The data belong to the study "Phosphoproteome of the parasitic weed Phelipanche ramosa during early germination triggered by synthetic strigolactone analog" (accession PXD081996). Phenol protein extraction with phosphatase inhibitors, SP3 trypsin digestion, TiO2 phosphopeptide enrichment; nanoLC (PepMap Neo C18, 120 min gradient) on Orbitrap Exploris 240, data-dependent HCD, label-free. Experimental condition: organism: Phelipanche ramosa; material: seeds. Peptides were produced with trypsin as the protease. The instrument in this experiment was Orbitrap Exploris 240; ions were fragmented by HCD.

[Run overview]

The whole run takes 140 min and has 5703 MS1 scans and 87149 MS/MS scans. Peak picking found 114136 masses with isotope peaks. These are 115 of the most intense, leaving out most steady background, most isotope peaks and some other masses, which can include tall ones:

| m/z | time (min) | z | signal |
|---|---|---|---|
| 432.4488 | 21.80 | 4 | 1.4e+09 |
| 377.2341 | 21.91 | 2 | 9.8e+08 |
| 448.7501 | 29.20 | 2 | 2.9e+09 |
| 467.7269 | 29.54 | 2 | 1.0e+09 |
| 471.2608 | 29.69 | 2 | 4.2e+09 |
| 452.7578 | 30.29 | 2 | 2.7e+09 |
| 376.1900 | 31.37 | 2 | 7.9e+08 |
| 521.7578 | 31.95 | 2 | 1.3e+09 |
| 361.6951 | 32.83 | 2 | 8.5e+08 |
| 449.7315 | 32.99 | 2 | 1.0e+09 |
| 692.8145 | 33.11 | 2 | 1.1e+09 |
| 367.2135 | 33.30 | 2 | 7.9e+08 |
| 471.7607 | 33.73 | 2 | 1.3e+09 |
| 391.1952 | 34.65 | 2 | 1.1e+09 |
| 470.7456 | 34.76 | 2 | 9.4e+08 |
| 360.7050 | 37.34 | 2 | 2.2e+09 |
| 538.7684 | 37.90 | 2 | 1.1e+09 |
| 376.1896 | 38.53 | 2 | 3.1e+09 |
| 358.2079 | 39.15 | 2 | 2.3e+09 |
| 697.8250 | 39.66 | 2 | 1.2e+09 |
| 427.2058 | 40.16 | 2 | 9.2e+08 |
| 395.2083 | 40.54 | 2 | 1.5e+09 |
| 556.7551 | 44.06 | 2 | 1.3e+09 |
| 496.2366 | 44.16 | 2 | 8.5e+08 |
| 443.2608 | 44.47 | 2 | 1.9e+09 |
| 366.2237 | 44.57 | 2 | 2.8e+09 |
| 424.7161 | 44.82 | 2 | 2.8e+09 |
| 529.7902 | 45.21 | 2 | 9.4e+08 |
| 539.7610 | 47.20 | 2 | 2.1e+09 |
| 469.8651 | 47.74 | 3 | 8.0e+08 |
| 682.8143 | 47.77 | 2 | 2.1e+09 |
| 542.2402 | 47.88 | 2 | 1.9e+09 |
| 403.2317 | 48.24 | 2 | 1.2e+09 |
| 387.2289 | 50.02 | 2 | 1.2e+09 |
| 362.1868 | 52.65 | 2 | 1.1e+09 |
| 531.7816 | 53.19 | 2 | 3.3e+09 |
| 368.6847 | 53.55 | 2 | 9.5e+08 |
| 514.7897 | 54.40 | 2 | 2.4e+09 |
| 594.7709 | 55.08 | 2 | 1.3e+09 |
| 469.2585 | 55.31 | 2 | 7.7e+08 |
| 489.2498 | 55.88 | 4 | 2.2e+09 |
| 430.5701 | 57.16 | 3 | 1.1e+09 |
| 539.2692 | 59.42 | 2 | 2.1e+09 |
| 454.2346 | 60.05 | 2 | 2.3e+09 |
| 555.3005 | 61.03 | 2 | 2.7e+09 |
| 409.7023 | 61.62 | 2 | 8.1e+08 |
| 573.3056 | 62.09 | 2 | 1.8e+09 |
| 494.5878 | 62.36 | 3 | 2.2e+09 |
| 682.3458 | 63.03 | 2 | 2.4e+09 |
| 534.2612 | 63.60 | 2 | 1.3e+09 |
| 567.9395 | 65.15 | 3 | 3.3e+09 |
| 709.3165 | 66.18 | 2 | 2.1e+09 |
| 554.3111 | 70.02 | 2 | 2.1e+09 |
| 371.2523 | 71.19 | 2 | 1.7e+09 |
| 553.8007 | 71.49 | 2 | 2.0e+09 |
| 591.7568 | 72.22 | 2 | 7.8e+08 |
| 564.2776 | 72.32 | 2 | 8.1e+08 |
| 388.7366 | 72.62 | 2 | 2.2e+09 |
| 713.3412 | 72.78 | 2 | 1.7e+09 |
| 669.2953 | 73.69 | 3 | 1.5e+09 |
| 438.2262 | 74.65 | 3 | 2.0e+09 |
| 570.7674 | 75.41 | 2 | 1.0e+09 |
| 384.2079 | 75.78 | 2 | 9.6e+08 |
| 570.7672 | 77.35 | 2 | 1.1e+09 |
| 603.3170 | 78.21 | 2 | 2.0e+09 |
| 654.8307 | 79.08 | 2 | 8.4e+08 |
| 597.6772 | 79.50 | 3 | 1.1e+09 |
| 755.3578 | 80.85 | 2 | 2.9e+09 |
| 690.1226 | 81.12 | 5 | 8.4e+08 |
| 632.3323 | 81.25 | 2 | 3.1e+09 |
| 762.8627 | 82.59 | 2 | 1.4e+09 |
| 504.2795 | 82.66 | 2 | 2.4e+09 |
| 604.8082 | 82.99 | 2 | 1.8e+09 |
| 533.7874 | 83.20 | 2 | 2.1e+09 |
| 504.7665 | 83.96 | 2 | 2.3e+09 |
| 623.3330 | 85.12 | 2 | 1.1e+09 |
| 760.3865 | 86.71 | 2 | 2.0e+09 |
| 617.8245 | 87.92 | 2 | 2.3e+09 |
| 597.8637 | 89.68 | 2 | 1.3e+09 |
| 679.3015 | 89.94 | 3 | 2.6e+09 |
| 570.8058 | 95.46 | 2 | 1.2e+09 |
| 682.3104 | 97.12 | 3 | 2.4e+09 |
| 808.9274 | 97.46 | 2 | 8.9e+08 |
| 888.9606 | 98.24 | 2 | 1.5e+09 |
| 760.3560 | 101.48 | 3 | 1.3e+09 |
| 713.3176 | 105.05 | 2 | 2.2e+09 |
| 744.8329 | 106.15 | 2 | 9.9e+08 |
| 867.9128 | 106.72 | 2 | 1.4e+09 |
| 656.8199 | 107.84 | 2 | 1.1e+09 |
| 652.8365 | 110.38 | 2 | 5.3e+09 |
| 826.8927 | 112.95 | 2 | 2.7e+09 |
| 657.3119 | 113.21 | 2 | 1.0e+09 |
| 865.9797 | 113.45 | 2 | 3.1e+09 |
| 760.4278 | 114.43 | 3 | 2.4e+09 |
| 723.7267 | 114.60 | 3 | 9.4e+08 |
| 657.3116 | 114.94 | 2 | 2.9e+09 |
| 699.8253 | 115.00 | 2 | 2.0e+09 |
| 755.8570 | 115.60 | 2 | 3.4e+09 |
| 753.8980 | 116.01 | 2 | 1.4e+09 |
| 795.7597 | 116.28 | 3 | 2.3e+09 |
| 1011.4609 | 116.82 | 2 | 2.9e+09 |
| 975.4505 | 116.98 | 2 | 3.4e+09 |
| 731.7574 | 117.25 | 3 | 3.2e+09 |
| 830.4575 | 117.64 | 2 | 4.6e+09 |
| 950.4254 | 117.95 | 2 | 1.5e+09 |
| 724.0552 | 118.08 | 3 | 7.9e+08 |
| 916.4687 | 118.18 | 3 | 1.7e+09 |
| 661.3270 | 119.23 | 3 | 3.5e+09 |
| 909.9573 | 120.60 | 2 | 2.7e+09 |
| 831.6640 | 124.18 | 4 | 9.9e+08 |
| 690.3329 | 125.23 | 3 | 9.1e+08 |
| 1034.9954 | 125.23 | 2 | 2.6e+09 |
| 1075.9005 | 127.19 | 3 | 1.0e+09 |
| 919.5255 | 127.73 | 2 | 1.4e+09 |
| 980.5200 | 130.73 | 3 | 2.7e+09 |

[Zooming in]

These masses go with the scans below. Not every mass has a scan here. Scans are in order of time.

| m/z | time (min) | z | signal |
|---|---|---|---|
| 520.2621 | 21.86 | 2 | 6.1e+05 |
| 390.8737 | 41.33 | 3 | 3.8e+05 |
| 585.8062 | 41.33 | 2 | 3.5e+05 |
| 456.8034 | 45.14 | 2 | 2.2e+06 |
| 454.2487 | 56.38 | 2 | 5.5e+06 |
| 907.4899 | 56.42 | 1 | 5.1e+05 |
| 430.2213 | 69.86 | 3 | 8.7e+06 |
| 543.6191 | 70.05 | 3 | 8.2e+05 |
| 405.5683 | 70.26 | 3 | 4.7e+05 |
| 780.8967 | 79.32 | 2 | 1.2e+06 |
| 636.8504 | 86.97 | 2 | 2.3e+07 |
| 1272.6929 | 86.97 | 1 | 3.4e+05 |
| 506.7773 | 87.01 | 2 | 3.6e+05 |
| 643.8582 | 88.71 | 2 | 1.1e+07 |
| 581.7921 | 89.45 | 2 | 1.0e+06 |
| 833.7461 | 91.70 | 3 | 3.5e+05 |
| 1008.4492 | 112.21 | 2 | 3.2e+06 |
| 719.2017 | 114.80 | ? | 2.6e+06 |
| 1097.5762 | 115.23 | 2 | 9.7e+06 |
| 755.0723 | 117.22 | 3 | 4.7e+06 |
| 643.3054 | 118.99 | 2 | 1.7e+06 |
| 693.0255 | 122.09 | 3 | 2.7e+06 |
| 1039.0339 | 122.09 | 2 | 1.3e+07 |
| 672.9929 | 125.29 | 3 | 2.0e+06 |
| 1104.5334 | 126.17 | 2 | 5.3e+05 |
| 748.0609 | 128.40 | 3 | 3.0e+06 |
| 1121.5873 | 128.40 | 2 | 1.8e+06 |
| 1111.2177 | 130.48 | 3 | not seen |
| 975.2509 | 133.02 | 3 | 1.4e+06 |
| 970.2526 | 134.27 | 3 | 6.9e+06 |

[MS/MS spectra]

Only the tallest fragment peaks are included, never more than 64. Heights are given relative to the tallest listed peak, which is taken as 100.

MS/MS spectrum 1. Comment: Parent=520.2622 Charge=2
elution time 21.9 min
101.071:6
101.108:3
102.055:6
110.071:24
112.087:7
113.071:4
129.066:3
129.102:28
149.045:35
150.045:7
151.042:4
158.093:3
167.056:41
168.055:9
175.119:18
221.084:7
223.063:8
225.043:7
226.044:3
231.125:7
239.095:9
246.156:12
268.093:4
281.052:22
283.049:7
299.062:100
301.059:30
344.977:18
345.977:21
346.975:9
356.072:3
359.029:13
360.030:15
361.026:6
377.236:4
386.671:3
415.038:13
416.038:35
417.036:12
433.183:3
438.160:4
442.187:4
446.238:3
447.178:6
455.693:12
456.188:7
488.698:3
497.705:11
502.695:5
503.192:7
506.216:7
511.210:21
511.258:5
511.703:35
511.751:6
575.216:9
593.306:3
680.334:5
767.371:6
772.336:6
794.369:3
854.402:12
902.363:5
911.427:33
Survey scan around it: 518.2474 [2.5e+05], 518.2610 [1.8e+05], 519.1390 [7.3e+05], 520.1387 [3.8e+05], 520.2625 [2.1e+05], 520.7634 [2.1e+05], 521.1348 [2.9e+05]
Best hit: KGSSSFAEAR, probability 90%
Ion assignments:
| m/z | ion |
|---|---|
| 101.108 | a1 |
| 102.055 | immonium E |
| 112.087 | immonium R-NH3 |
| 158.093 | y1-NH3 |
| 175.119 | y1 |
| 246.156 | y2 |
| 446.238 | y4 |
| 511.258 | prec-H2O(2+) |
| 511.751 | prec-NH3(2+) |
| 593.306 | y5 |
| 680.334 | y6 |
| 767.371 | y7 |
| 794.369 | b8 |
| 854.402 | y8 |
| 911.427 | y9 |

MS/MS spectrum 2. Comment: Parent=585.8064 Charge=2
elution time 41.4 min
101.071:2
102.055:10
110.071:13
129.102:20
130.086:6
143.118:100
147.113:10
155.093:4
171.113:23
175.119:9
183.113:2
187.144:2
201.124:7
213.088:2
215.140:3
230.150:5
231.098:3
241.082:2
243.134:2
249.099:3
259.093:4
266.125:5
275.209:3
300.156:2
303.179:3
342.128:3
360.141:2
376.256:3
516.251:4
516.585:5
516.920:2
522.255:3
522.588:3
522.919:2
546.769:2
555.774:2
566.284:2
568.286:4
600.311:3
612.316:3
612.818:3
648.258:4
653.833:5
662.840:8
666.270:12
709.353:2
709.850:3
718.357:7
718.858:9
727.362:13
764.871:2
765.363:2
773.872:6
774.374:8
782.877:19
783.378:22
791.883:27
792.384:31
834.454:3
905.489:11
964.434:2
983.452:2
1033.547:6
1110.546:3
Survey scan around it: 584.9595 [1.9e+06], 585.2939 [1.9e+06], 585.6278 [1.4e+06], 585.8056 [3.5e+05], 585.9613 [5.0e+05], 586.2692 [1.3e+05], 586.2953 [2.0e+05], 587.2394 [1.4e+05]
Best hit: HQATQIVSMR, probability 90%
Ion assignments:
| m/z | ion |
|---|---|
| 101.071 | immonium Q |
| 110.071 | immonium H |
| 175.119 | y1 |
| 249.099 | b2-NH3 |
| 266.125 | b2 |
| 303.179 | y5(2+) |
| 834.454 | y7 |
| 905.489 | y8 |
| 1033.547 | y9 |

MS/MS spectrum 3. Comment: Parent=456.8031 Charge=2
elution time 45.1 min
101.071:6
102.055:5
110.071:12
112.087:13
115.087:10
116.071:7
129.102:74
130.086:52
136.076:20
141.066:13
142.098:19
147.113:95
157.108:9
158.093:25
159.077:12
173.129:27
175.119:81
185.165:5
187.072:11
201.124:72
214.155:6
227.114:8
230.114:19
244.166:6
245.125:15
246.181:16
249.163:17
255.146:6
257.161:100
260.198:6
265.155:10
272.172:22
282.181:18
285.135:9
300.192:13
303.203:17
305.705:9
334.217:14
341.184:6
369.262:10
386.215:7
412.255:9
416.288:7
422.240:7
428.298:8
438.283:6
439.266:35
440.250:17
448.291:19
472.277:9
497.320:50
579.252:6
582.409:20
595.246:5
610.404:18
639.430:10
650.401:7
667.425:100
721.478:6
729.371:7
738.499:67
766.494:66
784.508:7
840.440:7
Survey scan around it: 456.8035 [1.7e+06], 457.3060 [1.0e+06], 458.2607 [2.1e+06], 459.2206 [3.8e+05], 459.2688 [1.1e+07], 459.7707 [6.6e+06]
Best hit: RLVQIGVK, probability 98%
Ion assignments:
| m/z | ion |
|---|---|
| 101.071 | immonium Q |
| 112.087 | immonium R-NH3 |
| 129.102 | y1-H2O |
| 130.086 | y1-NH3 |
| 147.113 | y1 |
| 246.181 | y2 |
| 249.163 | b4(2+) |
| 303.203 | y3 |
| 305.705 | b5(2+) |
| 334.217 | b6(2+) |
| 369.262 | b3 |
| 416.288 | y4 |
| 448.291 | prec-NH3(2+) |
| 497.320 | b4 |
| 582.409 | a5 |
| 610.404 | b5 |
| 639.430 | a6 |
| 650.401 | b6-NH3 |
| 667.425 | b6 |
| 738.499 | a7 |
| 766.494 | b7 |

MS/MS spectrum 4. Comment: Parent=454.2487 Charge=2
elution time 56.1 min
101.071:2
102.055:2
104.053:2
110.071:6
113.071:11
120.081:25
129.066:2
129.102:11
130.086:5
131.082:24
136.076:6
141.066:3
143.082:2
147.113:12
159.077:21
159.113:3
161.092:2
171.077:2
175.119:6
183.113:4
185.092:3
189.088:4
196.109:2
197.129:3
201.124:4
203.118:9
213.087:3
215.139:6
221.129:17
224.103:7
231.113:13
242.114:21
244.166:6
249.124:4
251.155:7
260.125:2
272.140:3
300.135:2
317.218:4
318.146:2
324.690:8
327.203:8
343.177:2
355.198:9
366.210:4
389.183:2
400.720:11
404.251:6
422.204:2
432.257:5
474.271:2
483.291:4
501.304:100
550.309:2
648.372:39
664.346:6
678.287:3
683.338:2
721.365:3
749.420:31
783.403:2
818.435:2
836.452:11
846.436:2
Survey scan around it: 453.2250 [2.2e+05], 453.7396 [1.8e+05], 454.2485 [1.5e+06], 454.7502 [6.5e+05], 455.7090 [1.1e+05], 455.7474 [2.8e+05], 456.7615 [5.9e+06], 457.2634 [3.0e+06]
Best hit: ASTFPSGIK, probability 99%
Ion assignments:
| m/z | ion |
|---|---|
| 120.081 | immonium F |
| 129.102 | y1-H2O |
| 130.086 | y1-NH3 |
| 131.082 | a2 |
| 141.066 | b2-H2O |
| 147.113 | y1 |
| 159.077 | b2 |
| 161.092 | int. ST-CO |
| 171.077 | int. ST-H2O |
| 185.092 | int. PS |
| 189.088 | int. ST |
| 221.129 | int. TF-CO |
| 231.113 | int. TF-H2O |
| 242.114 | b3-H2O |
| 249.124 | int. TF |
| 251.155 | y5(2+) |
| 260.125 | b3 |
| 317.218 | y3 |
| 324.690 | y6(2+) |
| 355.198 | int. PSGI |
| 366.210 | y7-H2O(2+) |
| 389.183 | b4-H2O |
| 404.251 | y4 |
| 483.291 | y5-H2O |
| 501.304 | y5 |
| 648.372 | y6 |
| 749.420 | y7 |
| 818.435 | y8-H2O |
| 836.452 | y8 |

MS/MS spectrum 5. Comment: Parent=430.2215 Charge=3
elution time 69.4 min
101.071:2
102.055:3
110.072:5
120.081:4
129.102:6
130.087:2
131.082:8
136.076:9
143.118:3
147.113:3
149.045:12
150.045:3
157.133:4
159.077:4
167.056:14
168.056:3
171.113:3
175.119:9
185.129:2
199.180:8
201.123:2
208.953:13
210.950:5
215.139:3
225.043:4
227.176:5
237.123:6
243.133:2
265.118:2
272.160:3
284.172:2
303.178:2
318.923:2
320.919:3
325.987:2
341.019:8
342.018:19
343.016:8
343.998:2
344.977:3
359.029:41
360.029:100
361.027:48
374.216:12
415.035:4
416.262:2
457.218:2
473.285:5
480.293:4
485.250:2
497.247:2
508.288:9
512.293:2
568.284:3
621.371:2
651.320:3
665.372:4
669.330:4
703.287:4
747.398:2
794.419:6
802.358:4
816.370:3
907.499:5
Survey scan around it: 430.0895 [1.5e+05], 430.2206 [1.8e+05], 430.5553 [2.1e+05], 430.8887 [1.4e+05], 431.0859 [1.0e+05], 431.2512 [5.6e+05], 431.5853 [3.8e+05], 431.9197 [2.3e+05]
Best hit: YGHVMDLVAQR, probability 90%
Ion assignments:
| m/z | ion |
|---|---|
| 101.071 | immonium Q |
| 110.072 | immonium H |
| 136.076 | immonium Y |
| 175.119 | y1 |
| 303.178 | y2 |
| 374.216 | y3 |
| 457.218 | b4 |
| 473.285 | y4 |
| 703.287 | b6 |
| 816.370 | b7 |

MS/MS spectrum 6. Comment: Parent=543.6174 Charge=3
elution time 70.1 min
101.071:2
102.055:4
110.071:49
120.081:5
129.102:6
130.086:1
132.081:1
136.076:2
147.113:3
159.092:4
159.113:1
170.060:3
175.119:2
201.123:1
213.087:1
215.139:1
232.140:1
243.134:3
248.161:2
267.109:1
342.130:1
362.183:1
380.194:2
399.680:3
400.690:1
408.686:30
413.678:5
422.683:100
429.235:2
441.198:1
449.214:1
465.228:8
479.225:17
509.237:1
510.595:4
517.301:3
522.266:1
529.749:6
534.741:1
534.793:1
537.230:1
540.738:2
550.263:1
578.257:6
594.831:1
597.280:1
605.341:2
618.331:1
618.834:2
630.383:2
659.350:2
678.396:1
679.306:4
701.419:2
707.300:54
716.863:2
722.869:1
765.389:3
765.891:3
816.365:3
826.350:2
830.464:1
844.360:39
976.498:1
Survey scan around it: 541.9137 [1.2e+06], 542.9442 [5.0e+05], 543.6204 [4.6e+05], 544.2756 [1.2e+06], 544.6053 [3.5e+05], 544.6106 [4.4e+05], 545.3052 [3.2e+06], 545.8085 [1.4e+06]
Best hit: VPDEVIDKVQEETK, probability 90%
Ion assignments:
| m/z | ion |
|---|---|
| 101.071 | immonium Q |
| 102.055 | immonium E |
| 129.102 | y1-H2O |
| 130.086 | y1-NH3 |
| 147.113 | y1 |
| 248.161 | y2 |
| 441.198 | b4 |
| 510.595 | y13(3+) |
| 594.831 | y10(2+) |
| 659.350 | y11(2+) |
| 716.863 | y12(2+) |
| 765.389 | y13(2+) |
| 765.891 | y13(2+)+i |
| 976.498 | y8 |

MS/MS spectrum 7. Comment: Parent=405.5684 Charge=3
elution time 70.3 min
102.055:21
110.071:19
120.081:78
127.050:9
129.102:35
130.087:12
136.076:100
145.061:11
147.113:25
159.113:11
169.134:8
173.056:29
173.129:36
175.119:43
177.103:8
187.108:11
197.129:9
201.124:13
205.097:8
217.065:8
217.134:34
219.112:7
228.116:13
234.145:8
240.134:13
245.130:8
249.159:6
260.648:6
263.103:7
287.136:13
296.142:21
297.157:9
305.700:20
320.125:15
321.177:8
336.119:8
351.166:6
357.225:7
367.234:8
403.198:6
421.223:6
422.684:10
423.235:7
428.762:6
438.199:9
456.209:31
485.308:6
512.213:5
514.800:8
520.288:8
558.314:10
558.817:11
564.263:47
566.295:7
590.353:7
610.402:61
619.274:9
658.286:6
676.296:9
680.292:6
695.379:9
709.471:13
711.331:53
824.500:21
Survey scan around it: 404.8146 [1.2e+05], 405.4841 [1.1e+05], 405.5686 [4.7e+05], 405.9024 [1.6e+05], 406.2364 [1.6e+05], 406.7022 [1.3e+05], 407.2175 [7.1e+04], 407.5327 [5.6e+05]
Best hit: VSGFDVPRPIK, probability 99%
Ion assignments:
| m/z | ion |
|---|---|
| 120.081 | immonium F |
| 129.102 | y1-H2O |
| 130.087 | y1-NH3 |
| 147.113 | y1 |
| 159.113 | a2 |
| 187.108 | b2 |
| 320.125 | int. GFD |
| 514.800 | y9(2+) |
| 558.314 | y10(2+) |
| 558.817 | y10(2+)+i |
| 610.402 | y5 |
| 709.471 | y6 |
| 824.500 | y7 |

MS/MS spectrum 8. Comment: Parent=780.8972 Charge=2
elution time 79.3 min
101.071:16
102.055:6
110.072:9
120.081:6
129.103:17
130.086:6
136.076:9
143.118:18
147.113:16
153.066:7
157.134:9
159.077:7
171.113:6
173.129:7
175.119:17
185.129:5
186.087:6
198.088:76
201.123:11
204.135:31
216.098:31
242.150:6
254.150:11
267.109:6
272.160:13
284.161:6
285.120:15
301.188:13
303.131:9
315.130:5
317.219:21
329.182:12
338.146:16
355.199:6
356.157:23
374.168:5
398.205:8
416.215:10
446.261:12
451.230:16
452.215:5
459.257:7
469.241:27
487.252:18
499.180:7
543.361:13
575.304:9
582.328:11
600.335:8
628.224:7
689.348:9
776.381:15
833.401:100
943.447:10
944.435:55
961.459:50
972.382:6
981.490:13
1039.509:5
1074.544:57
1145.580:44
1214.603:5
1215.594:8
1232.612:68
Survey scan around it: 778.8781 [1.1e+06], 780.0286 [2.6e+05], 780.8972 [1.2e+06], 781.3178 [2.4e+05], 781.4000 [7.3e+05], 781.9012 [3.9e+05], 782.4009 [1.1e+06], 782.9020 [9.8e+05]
Best hit: GSALSALQGTNDEIGK, probability 99%
Ion assignments:
| m/z | ion |
|---|---|
| 101.071 | immonium Q |
| 102.055 | immonium E |
| 129.103 | y1-H2O |
| 130.086 | y1-NH3 |
| 143.118 | int. IG-CO |
| 147.113 | y1 |
| 157.134 | int. AL-CO |
| 159.077 | int. SA |
| 171.113 | int. IG |
| 173.129 | int. LS-CO |
| 185.129 | int. AL |
| 186.087 | int. QG |
| 198.088 | b3-H2O |
| 201.123 | int. LS |
| 204.135 | y2 |
| 216.098 | b3 |
| 242.150 | int. LQ |
| 254.150 | int. SAL-H2O |
| 272.160 | int. SAL |
| 301.188 | a4 |
| 317.219 | y3 |
| 329.182 | b4 |
| 398.205 | b5-H2O |
| 416.215 | b5 |
| 446.261 | y4 |
| 459.257 | a6 |
| 469.241 | b6-H2O |
| 487.252 | b6 |
| 582.328 | b7-H2O |
| 600.335 | b7 |
| 776.381 | y7 |
| 833.401 | y8 |
| 943.447 | y9-H2O |
| 944.435 | y9-NH3 |
| 961.459 | y9 |
| 1074.544 | y10 |
| 1145.580 | y11 |
| 1214.603 | y12-H2O |
| 1215.594 | y12-NH3 |
| 1232.612 | y12 |

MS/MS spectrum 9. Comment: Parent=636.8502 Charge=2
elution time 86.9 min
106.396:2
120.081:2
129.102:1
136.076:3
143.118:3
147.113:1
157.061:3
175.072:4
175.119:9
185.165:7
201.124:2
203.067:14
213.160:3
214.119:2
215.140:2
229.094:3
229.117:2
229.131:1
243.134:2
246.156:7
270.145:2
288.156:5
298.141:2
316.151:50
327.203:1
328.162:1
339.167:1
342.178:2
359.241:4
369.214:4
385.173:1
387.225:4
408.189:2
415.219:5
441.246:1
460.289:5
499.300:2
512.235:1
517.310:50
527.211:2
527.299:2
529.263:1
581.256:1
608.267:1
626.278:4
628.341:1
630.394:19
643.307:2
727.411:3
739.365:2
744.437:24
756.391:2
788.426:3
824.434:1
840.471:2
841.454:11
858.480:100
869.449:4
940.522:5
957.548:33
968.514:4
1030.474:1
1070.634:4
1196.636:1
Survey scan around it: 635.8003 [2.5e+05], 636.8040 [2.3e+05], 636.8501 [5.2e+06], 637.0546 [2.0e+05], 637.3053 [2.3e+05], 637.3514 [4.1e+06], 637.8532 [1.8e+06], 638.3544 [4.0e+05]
Best hit: SDLVNNLGTIAR, probability 99%
Ion assignments:
| m/z | ion |
|---|---|
| 175.072 | a2 |
| 175.119 | y1 |
| 185.165 | int. LV-CO |
| 201.124 | int. DL-CO |
| 203.067 | b2 |
| 213.160 | int. LV |
| 214.119 | int. VN |
| 215.140 | int. TI |
| 229.094 | int. NN |
| 229.117 | int. DL |
| 229.131 | y2-NH3 |
| 246.156 | y2 |
| 288.156 | a3 |
| 298.141 | b3-H2O |
| 316.151 | b3 |
| 327.203 | int. LVN |
| 328.162 | int. VNN |
| 342.178 | int. NNL |
| 359.241 | y3 |
| 387.225 | a4 |
| 415.219 | b4 |
| 441.246 | int. LVNN |
| 460.289 | y4 |
| 499.300 | y5-H2O |
| 512.235 | b5-NH3 |
| 517.310 | y5 |
| 529.263 | b5 |
| 626.278 | b6-NH3 |
| 628.341 | prec-NH3(2+) |
| 630.394 | y6 |
| 643.307 | b6 |
| 727.411 | y7-NH3 |
| 739.365 | b7-NH3 |
| 744.437 | y7 |
| 756.391 | b7 |
| 840.471 | y8-H2O |
| 841.454 | y8-NH3 |
| 858.480 | y8 |
| 940.522 | y9-NH3 |
| 957.548 | y9 |
| 1070.634 | y10 |

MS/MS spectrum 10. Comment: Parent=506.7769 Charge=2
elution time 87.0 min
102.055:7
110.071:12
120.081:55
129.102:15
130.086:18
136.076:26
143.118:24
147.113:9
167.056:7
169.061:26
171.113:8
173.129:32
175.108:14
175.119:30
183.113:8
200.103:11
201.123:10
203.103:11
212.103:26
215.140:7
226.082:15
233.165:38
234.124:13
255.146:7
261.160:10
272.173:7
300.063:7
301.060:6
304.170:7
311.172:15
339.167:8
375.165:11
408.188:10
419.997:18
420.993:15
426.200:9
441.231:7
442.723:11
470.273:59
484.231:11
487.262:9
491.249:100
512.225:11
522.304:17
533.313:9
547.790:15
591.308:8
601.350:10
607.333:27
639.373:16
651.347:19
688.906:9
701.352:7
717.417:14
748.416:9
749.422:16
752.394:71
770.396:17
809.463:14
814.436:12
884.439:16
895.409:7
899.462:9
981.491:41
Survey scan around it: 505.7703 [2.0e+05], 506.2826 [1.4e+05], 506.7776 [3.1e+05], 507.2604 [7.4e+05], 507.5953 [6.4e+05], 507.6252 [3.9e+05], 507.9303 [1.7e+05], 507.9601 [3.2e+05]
Best hit: LFTELAYR, probability 95%
Ion assignments:
| m/z | ion |
|---|---|
| 102.055 | immonium E |
| 120.081 | immonium F |
| 136.076 | immonium Y |
| 175.119 | y1 |
| 233.165 | a2 |
| 261.160 | b2 |
| 441.231 | y7-H2O(2+) |
| 491.249 | b4 |
| 522.304 | y4 |
| 651.347 | y5 |
| 752.394 | y6 |
| 899.462 | y7 |

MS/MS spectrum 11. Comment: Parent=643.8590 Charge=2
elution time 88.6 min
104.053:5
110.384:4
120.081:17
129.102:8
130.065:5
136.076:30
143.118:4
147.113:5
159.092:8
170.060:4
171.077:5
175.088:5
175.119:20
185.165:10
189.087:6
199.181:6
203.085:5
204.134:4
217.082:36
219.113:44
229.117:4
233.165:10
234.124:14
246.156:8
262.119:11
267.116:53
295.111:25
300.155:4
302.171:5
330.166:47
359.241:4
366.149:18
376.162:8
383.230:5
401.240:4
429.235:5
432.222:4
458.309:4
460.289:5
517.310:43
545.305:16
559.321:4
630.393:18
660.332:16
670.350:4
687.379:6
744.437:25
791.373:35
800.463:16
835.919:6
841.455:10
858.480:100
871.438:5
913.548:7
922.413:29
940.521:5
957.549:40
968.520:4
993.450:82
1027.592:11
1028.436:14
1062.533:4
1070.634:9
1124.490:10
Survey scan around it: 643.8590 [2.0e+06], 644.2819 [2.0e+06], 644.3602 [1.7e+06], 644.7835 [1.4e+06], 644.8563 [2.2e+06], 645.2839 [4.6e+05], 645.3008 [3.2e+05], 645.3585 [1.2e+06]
Best hit: no peptide assigned

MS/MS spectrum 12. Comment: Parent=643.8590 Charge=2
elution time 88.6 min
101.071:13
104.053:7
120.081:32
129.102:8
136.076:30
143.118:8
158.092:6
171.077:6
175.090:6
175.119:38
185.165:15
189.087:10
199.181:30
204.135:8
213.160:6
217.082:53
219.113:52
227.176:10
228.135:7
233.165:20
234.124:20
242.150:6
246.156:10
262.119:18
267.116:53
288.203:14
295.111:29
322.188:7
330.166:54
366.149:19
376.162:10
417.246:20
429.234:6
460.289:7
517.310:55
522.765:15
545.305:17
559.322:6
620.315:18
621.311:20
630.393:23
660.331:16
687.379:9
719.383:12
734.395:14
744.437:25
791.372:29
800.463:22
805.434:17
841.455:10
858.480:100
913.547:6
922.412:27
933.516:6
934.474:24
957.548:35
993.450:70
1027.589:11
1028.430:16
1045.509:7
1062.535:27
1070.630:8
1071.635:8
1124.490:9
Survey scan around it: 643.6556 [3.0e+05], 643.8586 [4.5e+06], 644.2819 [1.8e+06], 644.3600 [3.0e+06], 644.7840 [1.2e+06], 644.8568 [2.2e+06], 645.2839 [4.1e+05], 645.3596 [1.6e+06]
Best hit: not identified

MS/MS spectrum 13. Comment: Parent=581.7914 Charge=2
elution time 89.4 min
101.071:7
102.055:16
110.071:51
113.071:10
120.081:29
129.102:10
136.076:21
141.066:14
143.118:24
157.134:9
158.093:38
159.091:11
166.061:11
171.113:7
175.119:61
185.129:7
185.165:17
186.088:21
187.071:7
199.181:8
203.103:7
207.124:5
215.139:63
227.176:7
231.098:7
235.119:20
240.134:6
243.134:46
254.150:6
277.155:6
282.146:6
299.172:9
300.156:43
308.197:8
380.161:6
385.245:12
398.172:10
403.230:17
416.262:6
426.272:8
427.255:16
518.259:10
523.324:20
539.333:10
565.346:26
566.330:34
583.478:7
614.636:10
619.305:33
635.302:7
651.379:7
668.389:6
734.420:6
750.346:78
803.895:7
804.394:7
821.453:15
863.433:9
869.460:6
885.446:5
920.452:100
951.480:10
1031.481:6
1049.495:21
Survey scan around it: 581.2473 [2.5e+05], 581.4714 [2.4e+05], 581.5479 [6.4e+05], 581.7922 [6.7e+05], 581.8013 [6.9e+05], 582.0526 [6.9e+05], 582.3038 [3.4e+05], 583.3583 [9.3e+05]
Best hit: LEGIMTDIDR, probability 99%
Ion assignments:
| m/z | ion |
|---|---|
| 102.055 | immonium E |
| 143.118 | int. GI-CO |
| 158.093 | y1-NH3 |
| 171.113 | int. GI |
| 175.119 | y1 |
| 187.071 | int. EG |
| 215.139 | a2 |
| 243.134 | b2 |
| 282.146 | b3-H2O |
| 300.156 | b3 |
| 403.230 | y3 |
| 518.259 | y4 |
| 619.305 | y5 |
| 750.346 | y6 |
| 863.433 | y7 |
| 920.452 | y8 |
| 1031.481 | y9-H2O |
| 1049.495 | y9 |

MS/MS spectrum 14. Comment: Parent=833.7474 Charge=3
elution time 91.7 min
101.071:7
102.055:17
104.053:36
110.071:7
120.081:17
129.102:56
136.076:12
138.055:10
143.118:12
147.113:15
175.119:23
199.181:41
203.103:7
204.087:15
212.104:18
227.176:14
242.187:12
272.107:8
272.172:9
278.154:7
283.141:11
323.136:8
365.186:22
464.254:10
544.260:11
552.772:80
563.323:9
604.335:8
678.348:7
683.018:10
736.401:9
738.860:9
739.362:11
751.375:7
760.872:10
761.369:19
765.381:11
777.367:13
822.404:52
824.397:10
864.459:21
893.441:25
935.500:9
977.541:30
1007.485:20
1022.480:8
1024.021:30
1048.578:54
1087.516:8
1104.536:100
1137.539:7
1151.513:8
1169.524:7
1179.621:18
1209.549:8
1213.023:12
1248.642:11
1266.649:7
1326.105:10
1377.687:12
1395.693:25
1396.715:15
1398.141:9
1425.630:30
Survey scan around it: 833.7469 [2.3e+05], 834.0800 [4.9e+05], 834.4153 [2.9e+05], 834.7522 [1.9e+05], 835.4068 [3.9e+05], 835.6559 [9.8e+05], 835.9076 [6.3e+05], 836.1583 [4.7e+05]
Best hit: unknown

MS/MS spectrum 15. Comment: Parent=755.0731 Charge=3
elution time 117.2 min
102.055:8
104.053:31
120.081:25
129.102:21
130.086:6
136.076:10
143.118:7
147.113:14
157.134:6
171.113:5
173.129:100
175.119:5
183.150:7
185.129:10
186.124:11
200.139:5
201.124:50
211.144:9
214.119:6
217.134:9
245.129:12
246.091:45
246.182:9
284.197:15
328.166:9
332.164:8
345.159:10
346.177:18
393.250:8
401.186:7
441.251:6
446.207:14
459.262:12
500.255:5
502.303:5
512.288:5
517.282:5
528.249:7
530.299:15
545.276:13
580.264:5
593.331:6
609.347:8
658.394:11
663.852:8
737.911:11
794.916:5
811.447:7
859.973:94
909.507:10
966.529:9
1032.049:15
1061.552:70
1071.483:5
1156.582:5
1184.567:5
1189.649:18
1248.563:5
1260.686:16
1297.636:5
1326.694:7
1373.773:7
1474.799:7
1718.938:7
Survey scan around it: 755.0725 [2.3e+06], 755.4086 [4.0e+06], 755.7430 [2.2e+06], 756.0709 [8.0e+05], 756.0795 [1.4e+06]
Best hit: SLMNVPFTLAKPELEAEFVK, probability 99%
Ion assignments:
| m/z | ion |
|---|---|
| 102.055 | immonium E |
| 104.053 | immonium M |
| 120.081 | immonium F |
| 129.102 | y1-H2O |
| 130.086 | y1-NH3 |
| 147.113 | y1 |
| 157.134 | int. LA-CO |
| 173.129 | a2 |
| 185.129 | int. LA |
| 186.124 | int. NV-CO |
| 200.139 | int. AK |
| 201.124 | b2 |
| 214.119 | int. NV |
| 217.134 | int. PF-CO |
| 245.129 | int. PF |
| 246.091 | int. MN |
| 246.182 | y2 |
| 328.166 | int. PFT-H2O |
| 332.164 | b3 |
| 345.159 | int. MNV |
| 346.177 | int. PFT |
| 393.250 | y3 |
| 446.207 | b4 |
| 459.262 | int. PFTL |
| 517.282 | a5 |
| 528.249 | b5-NH3 |
| 530.299 | int. PFTLA |
| 545.276 | b5 |
| 593.331 | y5 |
| 658.394 | int. PFTLAK |
| 737.911 | y13(2+) |
| 811.447 | y14(2+) |
| 859.973 | y15(2+) |
| 909.507 | y16(2+) |
| 966.529 | y17(2+) |
| 1032.049 | y18(2+) |
| 1061.552 | y9 |
| 1189.649 | y10 |
| 1260.686 | y11 |
| 1373.773 | y12 |
| 1718.938 | y15 |

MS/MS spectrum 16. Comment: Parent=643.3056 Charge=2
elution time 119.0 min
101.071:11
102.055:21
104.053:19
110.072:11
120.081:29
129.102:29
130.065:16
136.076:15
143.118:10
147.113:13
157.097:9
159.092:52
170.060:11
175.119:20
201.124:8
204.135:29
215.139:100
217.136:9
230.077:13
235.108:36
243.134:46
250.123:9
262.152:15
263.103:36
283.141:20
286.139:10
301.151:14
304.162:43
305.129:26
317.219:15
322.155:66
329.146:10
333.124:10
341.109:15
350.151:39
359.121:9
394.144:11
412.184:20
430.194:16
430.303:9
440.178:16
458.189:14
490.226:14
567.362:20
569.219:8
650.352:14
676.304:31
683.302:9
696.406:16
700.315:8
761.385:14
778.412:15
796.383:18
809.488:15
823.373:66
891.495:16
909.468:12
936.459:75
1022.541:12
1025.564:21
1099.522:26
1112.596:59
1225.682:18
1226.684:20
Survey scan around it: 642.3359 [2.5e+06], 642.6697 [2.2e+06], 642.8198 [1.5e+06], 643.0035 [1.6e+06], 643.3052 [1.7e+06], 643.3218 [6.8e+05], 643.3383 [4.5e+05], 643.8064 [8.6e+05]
Best hit: WYIFWADER, probability 99%
Ion assignments:
| m/z | ion |
|---|---|
| 102.055 | immonium E |
| 120.081 | immonium F |
| 136.076 | immonium Y |
| 159.092 | immonium W |
| 175.119 | y1 |
| 304.162 | y2 |
| 322.155 | a2 |
| 350.151 | b2 |
| 490.226 | y4 |
| 676.304 | y5 |
| 796.383 | b5 |
| 823.373 | y6 |
| 936.459 | y7 |
| 1099.522 | y8 |

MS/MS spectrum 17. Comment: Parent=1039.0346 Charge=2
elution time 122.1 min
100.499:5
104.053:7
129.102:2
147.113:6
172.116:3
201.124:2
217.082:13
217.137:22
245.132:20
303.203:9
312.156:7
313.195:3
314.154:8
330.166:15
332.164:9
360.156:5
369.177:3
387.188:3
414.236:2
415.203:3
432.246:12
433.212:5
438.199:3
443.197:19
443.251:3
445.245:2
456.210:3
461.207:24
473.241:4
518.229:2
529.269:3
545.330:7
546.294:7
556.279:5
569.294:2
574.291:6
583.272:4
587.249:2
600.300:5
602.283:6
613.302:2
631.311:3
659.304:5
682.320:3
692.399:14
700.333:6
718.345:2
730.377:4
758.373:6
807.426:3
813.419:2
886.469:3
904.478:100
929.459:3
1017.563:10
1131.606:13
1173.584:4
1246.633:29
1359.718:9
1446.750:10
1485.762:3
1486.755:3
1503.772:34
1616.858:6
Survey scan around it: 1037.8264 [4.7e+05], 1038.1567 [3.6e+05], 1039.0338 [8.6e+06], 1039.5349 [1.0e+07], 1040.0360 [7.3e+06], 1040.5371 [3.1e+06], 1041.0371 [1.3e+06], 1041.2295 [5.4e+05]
Best hit: M(ox)LAEIGTAE(me)NIPDFIEGVK, probability 85%
Ion assignments:
| m/z | ion |
|---|---|
| 104.053 | immonium M |
| 129.102 | y1-H2O |
| 147.113 | y1 |
| 303.203 | y3 |
| 314.154 | b3-H2O |
| 332.164 | b3 |
| 360.156 | int. PDF |
| 414.236 | y4-H2O |
| 432.246 | y4 |
| 433.212 | a4 |
| 443.197 | b4-H2O |
| 461.207 | b4 |
| 473.241 | int. IPDF |
| 545.330 | y5 |
| 546.294 | a5 |
| 556.279 | b5-H2O |
| 574.291 | b5 |
| 602.283 | int. PDFIE |
| 613.302 | b6-H2O |
| 631.311 | b6 |
| 659.304 | int. PDFIEG |
| 692.399 | y6 |
| 807.426 | y7 |
| 886.469 | y8-H2O |
| 904.478 | y8 |
| 1017.563 | y9 |
| 1131.606 | y10 |
| 1173.584 | b11 |
| 1446.750 | y13 |
| 1485.762 | y14-H2O |
| 1486.755 | y14-NH3 |
| 1503.772 | y14 |
| 1616.858 | y15 |

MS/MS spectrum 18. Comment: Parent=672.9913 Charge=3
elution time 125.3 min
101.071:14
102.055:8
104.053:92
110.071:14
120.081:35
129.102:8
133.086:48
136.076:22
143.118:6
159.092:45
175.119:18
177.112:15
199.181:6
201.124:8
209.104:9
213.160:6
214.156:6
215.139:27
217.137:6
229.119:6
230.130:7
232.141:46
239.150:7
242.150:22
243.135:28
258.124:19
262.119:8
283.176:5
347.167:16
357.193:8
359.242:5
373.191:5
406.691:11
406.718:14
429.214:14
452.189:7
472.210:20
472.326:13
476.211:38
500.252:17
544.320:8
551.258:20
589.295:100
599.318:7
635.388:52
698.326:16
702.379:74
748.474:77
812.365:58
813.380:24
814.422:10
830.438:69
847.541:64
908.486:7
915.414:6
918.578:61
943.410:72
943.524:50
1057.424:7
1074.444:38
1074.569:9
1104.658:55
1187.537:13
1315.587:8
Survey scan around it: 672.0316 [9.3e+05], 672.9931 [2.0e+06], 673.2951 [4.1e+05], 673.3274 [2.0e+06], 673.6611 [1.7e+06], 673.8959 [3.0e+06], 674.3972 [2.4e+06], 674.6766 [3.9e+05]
Best hit: AHQDVFNMMLQILEDGR, probability 75%
Ion assignments:
| m/z | ion |
|---|---|
| 101.071 | immonium Q |
| 102.055 | immonium E |
| 104.053 | immonium M |
| 110.071 | immonium H |
| 120.081 | immonium F |
| 175.119 | y1 |
| 209.104 | b2 |
| 214.156 | int. LQ-CO |
| 215.139 | int. LE-CO |
| 232.141 | y2 |
| 242.150 | int. LQ |
| 243.135 | int. LE |
| 262.119 | int. FN |
| 347.167 | y3 |
| 373.191 | int. MLQ |
| 406.691 | b7(2+) |
| 406.718 | y7-H2O(2+) |
| 452.189 | b4 |
| 472.210 | b8(2+) |
| 476.211 | y4 |
| 551.258 | b5 |
| 589.295 | y5 |
| 698.326 | b6 |
| 702.379 | y6 |
| 812.365 | b7 |
| 830.438 | y7 |
| 915.414 | a8 |
| 943.410 | b8 |
| 943.524 | y8 |
| 1057.424 | b9-NH3 |
| 1074.444 | b9 |
| 1074.569 | y9 |
| 1187.537 | b10 |
| 1315.587 | b11 |

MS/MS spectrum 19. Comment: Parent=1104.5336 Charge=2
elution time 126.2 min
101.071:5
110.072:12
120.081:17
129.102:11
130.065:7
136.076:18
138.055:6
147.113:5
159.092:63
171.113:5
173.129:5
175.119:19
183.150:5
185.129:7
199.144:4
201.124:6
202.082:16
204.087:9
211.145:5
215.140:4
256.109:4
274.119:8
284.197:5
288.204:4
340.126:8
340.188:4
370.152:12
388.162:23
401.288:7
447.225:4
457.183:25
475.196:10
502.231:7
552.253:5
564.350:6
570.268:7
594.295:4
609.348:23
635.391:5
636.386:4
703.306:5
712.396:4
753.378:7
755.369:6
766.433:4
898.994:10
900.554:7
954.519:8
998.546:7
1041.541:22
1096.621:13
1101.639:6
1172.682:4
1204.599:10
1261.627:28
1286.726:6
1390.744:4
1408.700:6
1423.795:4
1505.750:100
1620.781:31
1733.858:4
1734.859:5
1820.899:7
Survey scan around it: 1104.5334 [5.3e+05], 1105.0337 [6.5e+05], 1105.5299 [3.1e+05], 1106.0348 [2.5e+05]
Best hit: NSWSIDPFGYSATM(ox)AYLLR, probability 90%
Ion assignments:
| m/z | ion |
|---|---|
| 120.081 | immonium F |
| 136.076 | immonium Y |
| 159.092 | immonium W |
| 173.129 | int. SI-CO |
| 175.119 | y1 |
| 201.124 | int. SI |
| 202.082 | b2 |
| 256.109 | int. SW-H2O |
| 274.119 | int. SW |
| 288.204 | y2 |
| 370.152 | b3-H2O |
| 388.162 | b3 |
| 401.288 | y3 |
| 457.183 | b4-H2O |
| 475.196 | b4 |
| 502.231 | int. WSID |
| 564.350 | y4 |
| 570.268 | b5-H2O |
| 594.295 | y10-NH3(2+) |
| 635.391 | y5 |
| 703.306 | b6 |
| 753.378 | y13(2+) |
| 954.519 | y8 |
| 1041.541 | y9 |
| 1204.599 | y10 |
| 1261.627 | y11 |
| 1408.700 | y12 |
| 1505.750 | y13 |
| 1620.781 | y14 |
| 1733.858 | y15 |
| 1734.859 | y15+i |
| 1820.899 | y16 |

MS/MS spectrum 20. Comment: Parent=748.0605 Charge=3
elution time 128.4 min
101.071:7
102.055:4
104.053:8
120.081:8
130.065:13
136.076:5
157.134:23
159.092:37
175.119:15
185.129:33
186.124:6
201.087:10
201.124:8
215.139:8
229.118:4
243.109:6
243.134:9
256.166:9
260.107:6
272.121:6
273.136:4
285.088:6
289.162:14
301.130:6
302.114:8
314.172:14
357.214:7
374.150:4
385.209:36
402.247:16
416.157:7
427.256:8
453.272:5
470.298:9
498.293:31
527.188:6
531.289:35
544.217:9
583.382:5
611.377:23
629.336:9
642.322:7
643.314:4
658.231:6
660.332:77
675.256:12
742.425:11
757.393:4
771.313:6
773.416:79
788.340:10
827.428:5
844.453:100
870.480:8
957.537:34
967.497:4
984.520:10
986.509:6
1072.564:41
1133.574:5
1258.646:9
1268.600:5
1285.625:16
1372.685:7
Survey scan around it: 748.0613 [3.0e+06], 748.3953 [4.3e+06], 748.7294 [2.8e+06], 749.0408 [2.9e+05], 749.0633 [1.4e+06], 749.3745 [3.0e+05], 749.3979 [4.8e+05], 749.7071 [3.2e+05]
Best hit: LAAEILMQNWDIALEELNR, probability 99%
Ion assignments:
| m/z | ion |
|---|---|
| 101.071 | immonium Q |
| 102.055 | immonium E |
| 104.053 | immonium M |
| 157.134 | a2 |
| 159.092 | immonium W |
| 175.119 | y1 |
| 185.129 | b2 |
| 201.087 | int. AE |
| 201.124 | int. DI-CO |
| 215.139 | int. EI-CO |
| 229.118 | int. DI |
| 243.109 | int. QN |
| 243.134 | int. EI |
| 256.166 | b3 |
| 260.107 | int. MQ |
| 273.136 | int. NW-CO |
| 289.162 | y2 |
| 301.130 | int. NW |
| 302.114 | int. WD |
| 314.172 | int. AEI |
| 357.214 | a4 |
| 374.150 | int. MQN |
| 385.209 | b4 |
| 402.247 | y3 |
| 416.157 | int. NWD |
| 427.256 | int. AEIL |
| 470.298 | a5 |
| 498.293 | b5 |
| 531.289 | y4 |
| 544.217 | int. QNWD |
| 583.382 | a6 |
| 611.377 | b6 |
| 642.322 | y5-H2O |
| 660.332 | y5 |
| 742.425 | b7 |
| 773.416 | y6 |
| 827.428 | y7-NH3 |
| 844.453 | y7 |
| 870.480 | b8 |
| 957.537 | y8 |
| 967.497 | b9-NH3 |
| 984.520 | b9 |
| 1072.564 | y9 |
| 1258.646 | y10 |
| 1268.600 | b11-NH3 |
| 1285.625 | b11 |
| 1372.685 | y11 |

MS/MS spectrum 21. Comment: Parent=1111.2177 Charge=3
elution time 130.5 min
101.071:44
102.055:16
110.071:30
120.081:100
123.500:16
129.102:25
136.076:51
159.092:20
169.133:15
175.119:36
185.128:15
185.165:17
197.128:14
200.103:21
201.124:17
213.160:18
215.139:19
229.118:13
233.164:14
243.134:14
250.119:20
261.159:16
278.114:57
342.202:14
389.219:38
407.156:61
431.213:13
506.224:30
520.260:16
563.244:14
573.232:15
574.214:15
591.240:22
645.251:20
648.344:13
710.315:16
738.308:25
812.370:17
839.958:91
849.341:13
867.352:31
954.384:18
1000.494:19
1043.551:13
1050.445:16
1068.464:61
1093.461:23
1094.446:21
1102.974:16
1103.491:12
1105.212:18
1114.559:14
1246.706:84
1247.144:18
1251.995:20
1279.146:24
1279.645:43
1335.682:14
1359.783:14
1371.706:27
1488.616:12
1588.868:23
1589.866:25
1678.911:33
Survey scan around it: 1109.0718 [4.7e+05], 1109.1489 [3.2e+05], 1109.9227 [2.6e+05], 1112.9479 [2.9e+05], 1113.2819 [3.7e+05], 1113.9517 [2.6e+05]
Best hit: no peptide assigned

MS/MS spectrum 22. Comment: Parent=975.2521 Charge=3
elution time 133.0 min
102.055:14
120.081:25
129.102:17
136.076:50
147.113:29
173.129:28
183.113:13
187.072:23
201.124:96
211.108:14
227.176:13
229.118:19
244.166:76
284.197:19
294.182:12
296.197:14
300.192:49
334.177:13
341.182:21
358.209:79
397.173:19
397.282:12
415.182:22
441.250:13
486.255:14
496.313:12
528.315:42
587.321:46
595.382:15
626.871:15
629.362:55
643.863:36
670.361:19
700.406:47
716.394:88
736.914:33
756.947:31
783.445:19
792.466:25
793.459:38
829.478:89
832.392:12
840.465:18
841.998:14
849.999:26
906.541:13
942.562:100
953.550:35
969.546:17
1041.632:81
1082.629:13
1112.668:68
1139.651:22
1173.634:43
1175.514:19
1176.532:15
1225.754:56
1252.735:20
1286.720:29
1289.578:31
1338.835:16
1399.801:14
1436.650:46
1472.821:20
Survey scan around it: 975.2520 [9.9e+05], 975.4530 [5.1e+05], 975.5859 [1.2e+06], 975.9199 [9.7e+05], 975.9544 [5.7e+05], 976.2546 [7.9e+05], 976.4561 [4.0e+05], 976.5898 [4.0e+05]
Best hit: SIVPVVM(ox)AGVLGIYGLIIAVIISTGINPK, probability 99%
Ion assignments:
| m/z | ion |
|---|---|
| 129.102 | y1-H2O |
| 136.076 | immonium Y |
| 147.113 | y1 |
| 173.129 | a2 |
| 183.113 | b2-H2O |
| 201.124 | b2 |
| 227.176 | int. LI |
| 244.166 | y2 |
| 284.197 | int. LGI |
| 296.197 | int. VPV |
| 300.192 | b3 |
| 334.177 | int. GIY |
| 341.182 | y3-NH3 |
| 358.209 | y3 |
| 397.282 | int. GLII |
| 496.313 | b5 |
| 528.315 | y5 |
| 595.382 | b6 |
| 629.362 | y6 |
| 716.394 | y7 |
| 829.478 | y8 |
| 942.562 | y9 |
| 969.546 | b10 |
| 1041.632 | y10 |
| 1082.629 | b11 |
| 1112.668 | y11 |
| 1139.651 | b12 |
| 1225.754 | y12 |
| 1252.735 | b13 |
| 1338.835 | y13 |
| 1472.821 | b15 |

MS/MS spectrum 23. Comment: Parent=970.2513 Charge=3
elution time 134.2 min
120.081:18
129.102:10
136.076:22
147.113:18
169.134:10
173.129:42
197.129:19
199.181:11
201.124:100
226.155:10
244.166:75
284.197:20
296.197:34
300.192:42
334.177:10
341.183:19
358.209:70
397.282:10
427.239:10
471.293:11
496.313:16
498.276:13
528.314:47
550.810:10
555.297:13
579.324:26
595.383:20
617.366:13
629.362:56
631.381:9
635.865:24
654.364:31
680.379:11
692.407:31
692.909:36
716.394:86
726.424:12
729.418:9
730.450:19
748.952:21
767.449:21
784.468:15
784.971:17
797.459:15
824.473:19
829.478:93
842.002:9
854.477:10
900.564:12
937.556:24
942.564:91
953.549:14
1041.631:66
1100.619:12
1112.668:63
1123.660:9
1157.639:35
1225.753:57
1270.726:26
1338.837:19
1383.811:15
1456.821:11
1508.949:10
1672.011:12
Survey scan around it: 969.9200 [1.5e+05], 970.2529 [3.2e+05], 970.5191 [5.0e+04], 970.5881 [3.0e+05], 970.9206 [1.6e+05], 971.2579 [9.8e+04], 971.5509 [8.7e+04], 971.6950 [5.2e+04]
Best hit: SIVPVVMAGVLGIYGLIIAVIISTGINPK isolated at M+1, probability 99%
Ion assignments:
| m/z | ion |
|---|---|
| 129.102 | y1-H2O |
| 136.076 | immonium Y |
| 147.113 | y1 |
| 169.134 | int. VP-CO |
| 173.129 | a2 |
| 197.129 | int. VP |
| 201.124 | b2 |
| 226.155 | y2-H2O |
| 244.166 | y2 |
| 284.197 | int. LGI |
| 296.197 | int. VPV |
| 300.192 | b3 |
| 334.177 | int. GIY |
| 341.183 | y3-NH3 |
| 358.209 | y3 |
| 397.282 | int. GLII |
| 427.239 | int. PVVM |
| 471.293 | y4 |
| 496.313 | b5 |
| 498.276 | int. PVVMA |
| 528.314 | y5 |
| 555.297 | int. PVVMAG |
| 595.383 | b6 |
| 629.362 | y6 |
| 716.394 | y7 |
| 726.424 | b7 |
| 797.459 | b8 |
| 829.478 | y8 |
| 854.477 | b9 |
| 942.564 | y9 |
| 953.549 | b10 |
| 1041.631 | y10 |
| 1112.668 | y11 |
| 1123.660 | b12 |
| 1225.753 | y12 |
| 1338.837 | y13 |
| 1456.821 | b15 |
| 1508.949 | y15 |
| 1672.011 | y16 |

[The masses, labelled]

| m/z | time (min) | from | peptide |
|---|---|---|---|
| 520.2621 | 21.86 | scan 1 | KGSSSFAEAR |
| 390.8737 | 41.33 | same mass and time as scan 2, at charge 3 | HQATQIVSMR |
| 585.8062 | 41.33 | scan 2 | HQATQIVSMR |
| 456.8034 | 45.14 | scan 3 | RLVQIGVK |
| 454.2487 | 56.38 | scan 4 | ASTFPSGIK |
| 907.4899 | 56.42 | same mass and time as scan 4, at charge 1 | ASTFPSGIK |
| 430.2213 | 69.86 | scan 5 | YGHVMDLVAQR |
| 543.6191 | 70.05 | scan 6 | VPDEVIDKVQEETK |
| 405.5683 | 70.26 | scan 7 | VSGFDVPRPIK |
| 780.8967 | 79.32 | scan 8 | GSALSALQGTNDEIGK |
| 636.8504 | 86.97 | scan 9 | SDLVNNLGTIAR |
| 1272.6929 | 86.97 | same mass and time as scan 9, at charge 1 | SDLVNNLGTIAR |
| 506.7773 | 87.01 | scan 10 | LFTELAYR |
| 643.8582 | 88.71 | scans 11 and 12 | unassigned |
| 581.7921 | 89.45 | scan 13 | LEGIMTDIDR |
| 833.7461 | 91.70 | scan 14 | unassigned |
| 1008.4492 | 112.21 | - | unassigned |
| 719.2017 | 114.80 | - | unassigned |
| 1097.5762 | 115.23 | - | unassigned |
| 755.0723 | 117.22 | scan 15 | SLMNVPFTLAKPELEAEFVK |
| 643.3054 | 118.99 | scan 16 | WYIFWADER |
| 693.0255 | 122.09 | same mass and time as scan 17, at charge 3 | M(ox)LAEIGTAE(me)NIPDFIEGVK |
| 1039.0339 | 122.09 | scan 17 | M(ox)LAEIGTAE(me)NIPDFIEGVK |
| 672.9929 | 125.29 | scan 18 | AHQDVFNMMLQILEDGR (uncertain) |
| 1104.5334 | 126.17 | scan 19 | NSWSIDPFGYSATM(ox)AYLLR |
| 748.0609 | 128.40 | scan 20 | LAAEILMQNWDIALEELNR |
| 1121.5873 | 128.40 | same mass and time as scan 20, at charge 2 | LAAEILMQNWDIALEELNR |
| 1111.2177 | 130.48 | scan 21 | unassigned |
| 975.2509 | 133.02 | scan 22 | SIVPVVM(ox)AGVLGIYGLIIAVIISTGINPK |
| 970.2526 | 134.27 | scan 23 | SIVPVVMAGVLGIYGLIIAVIISTGINPK isolated at M+1 |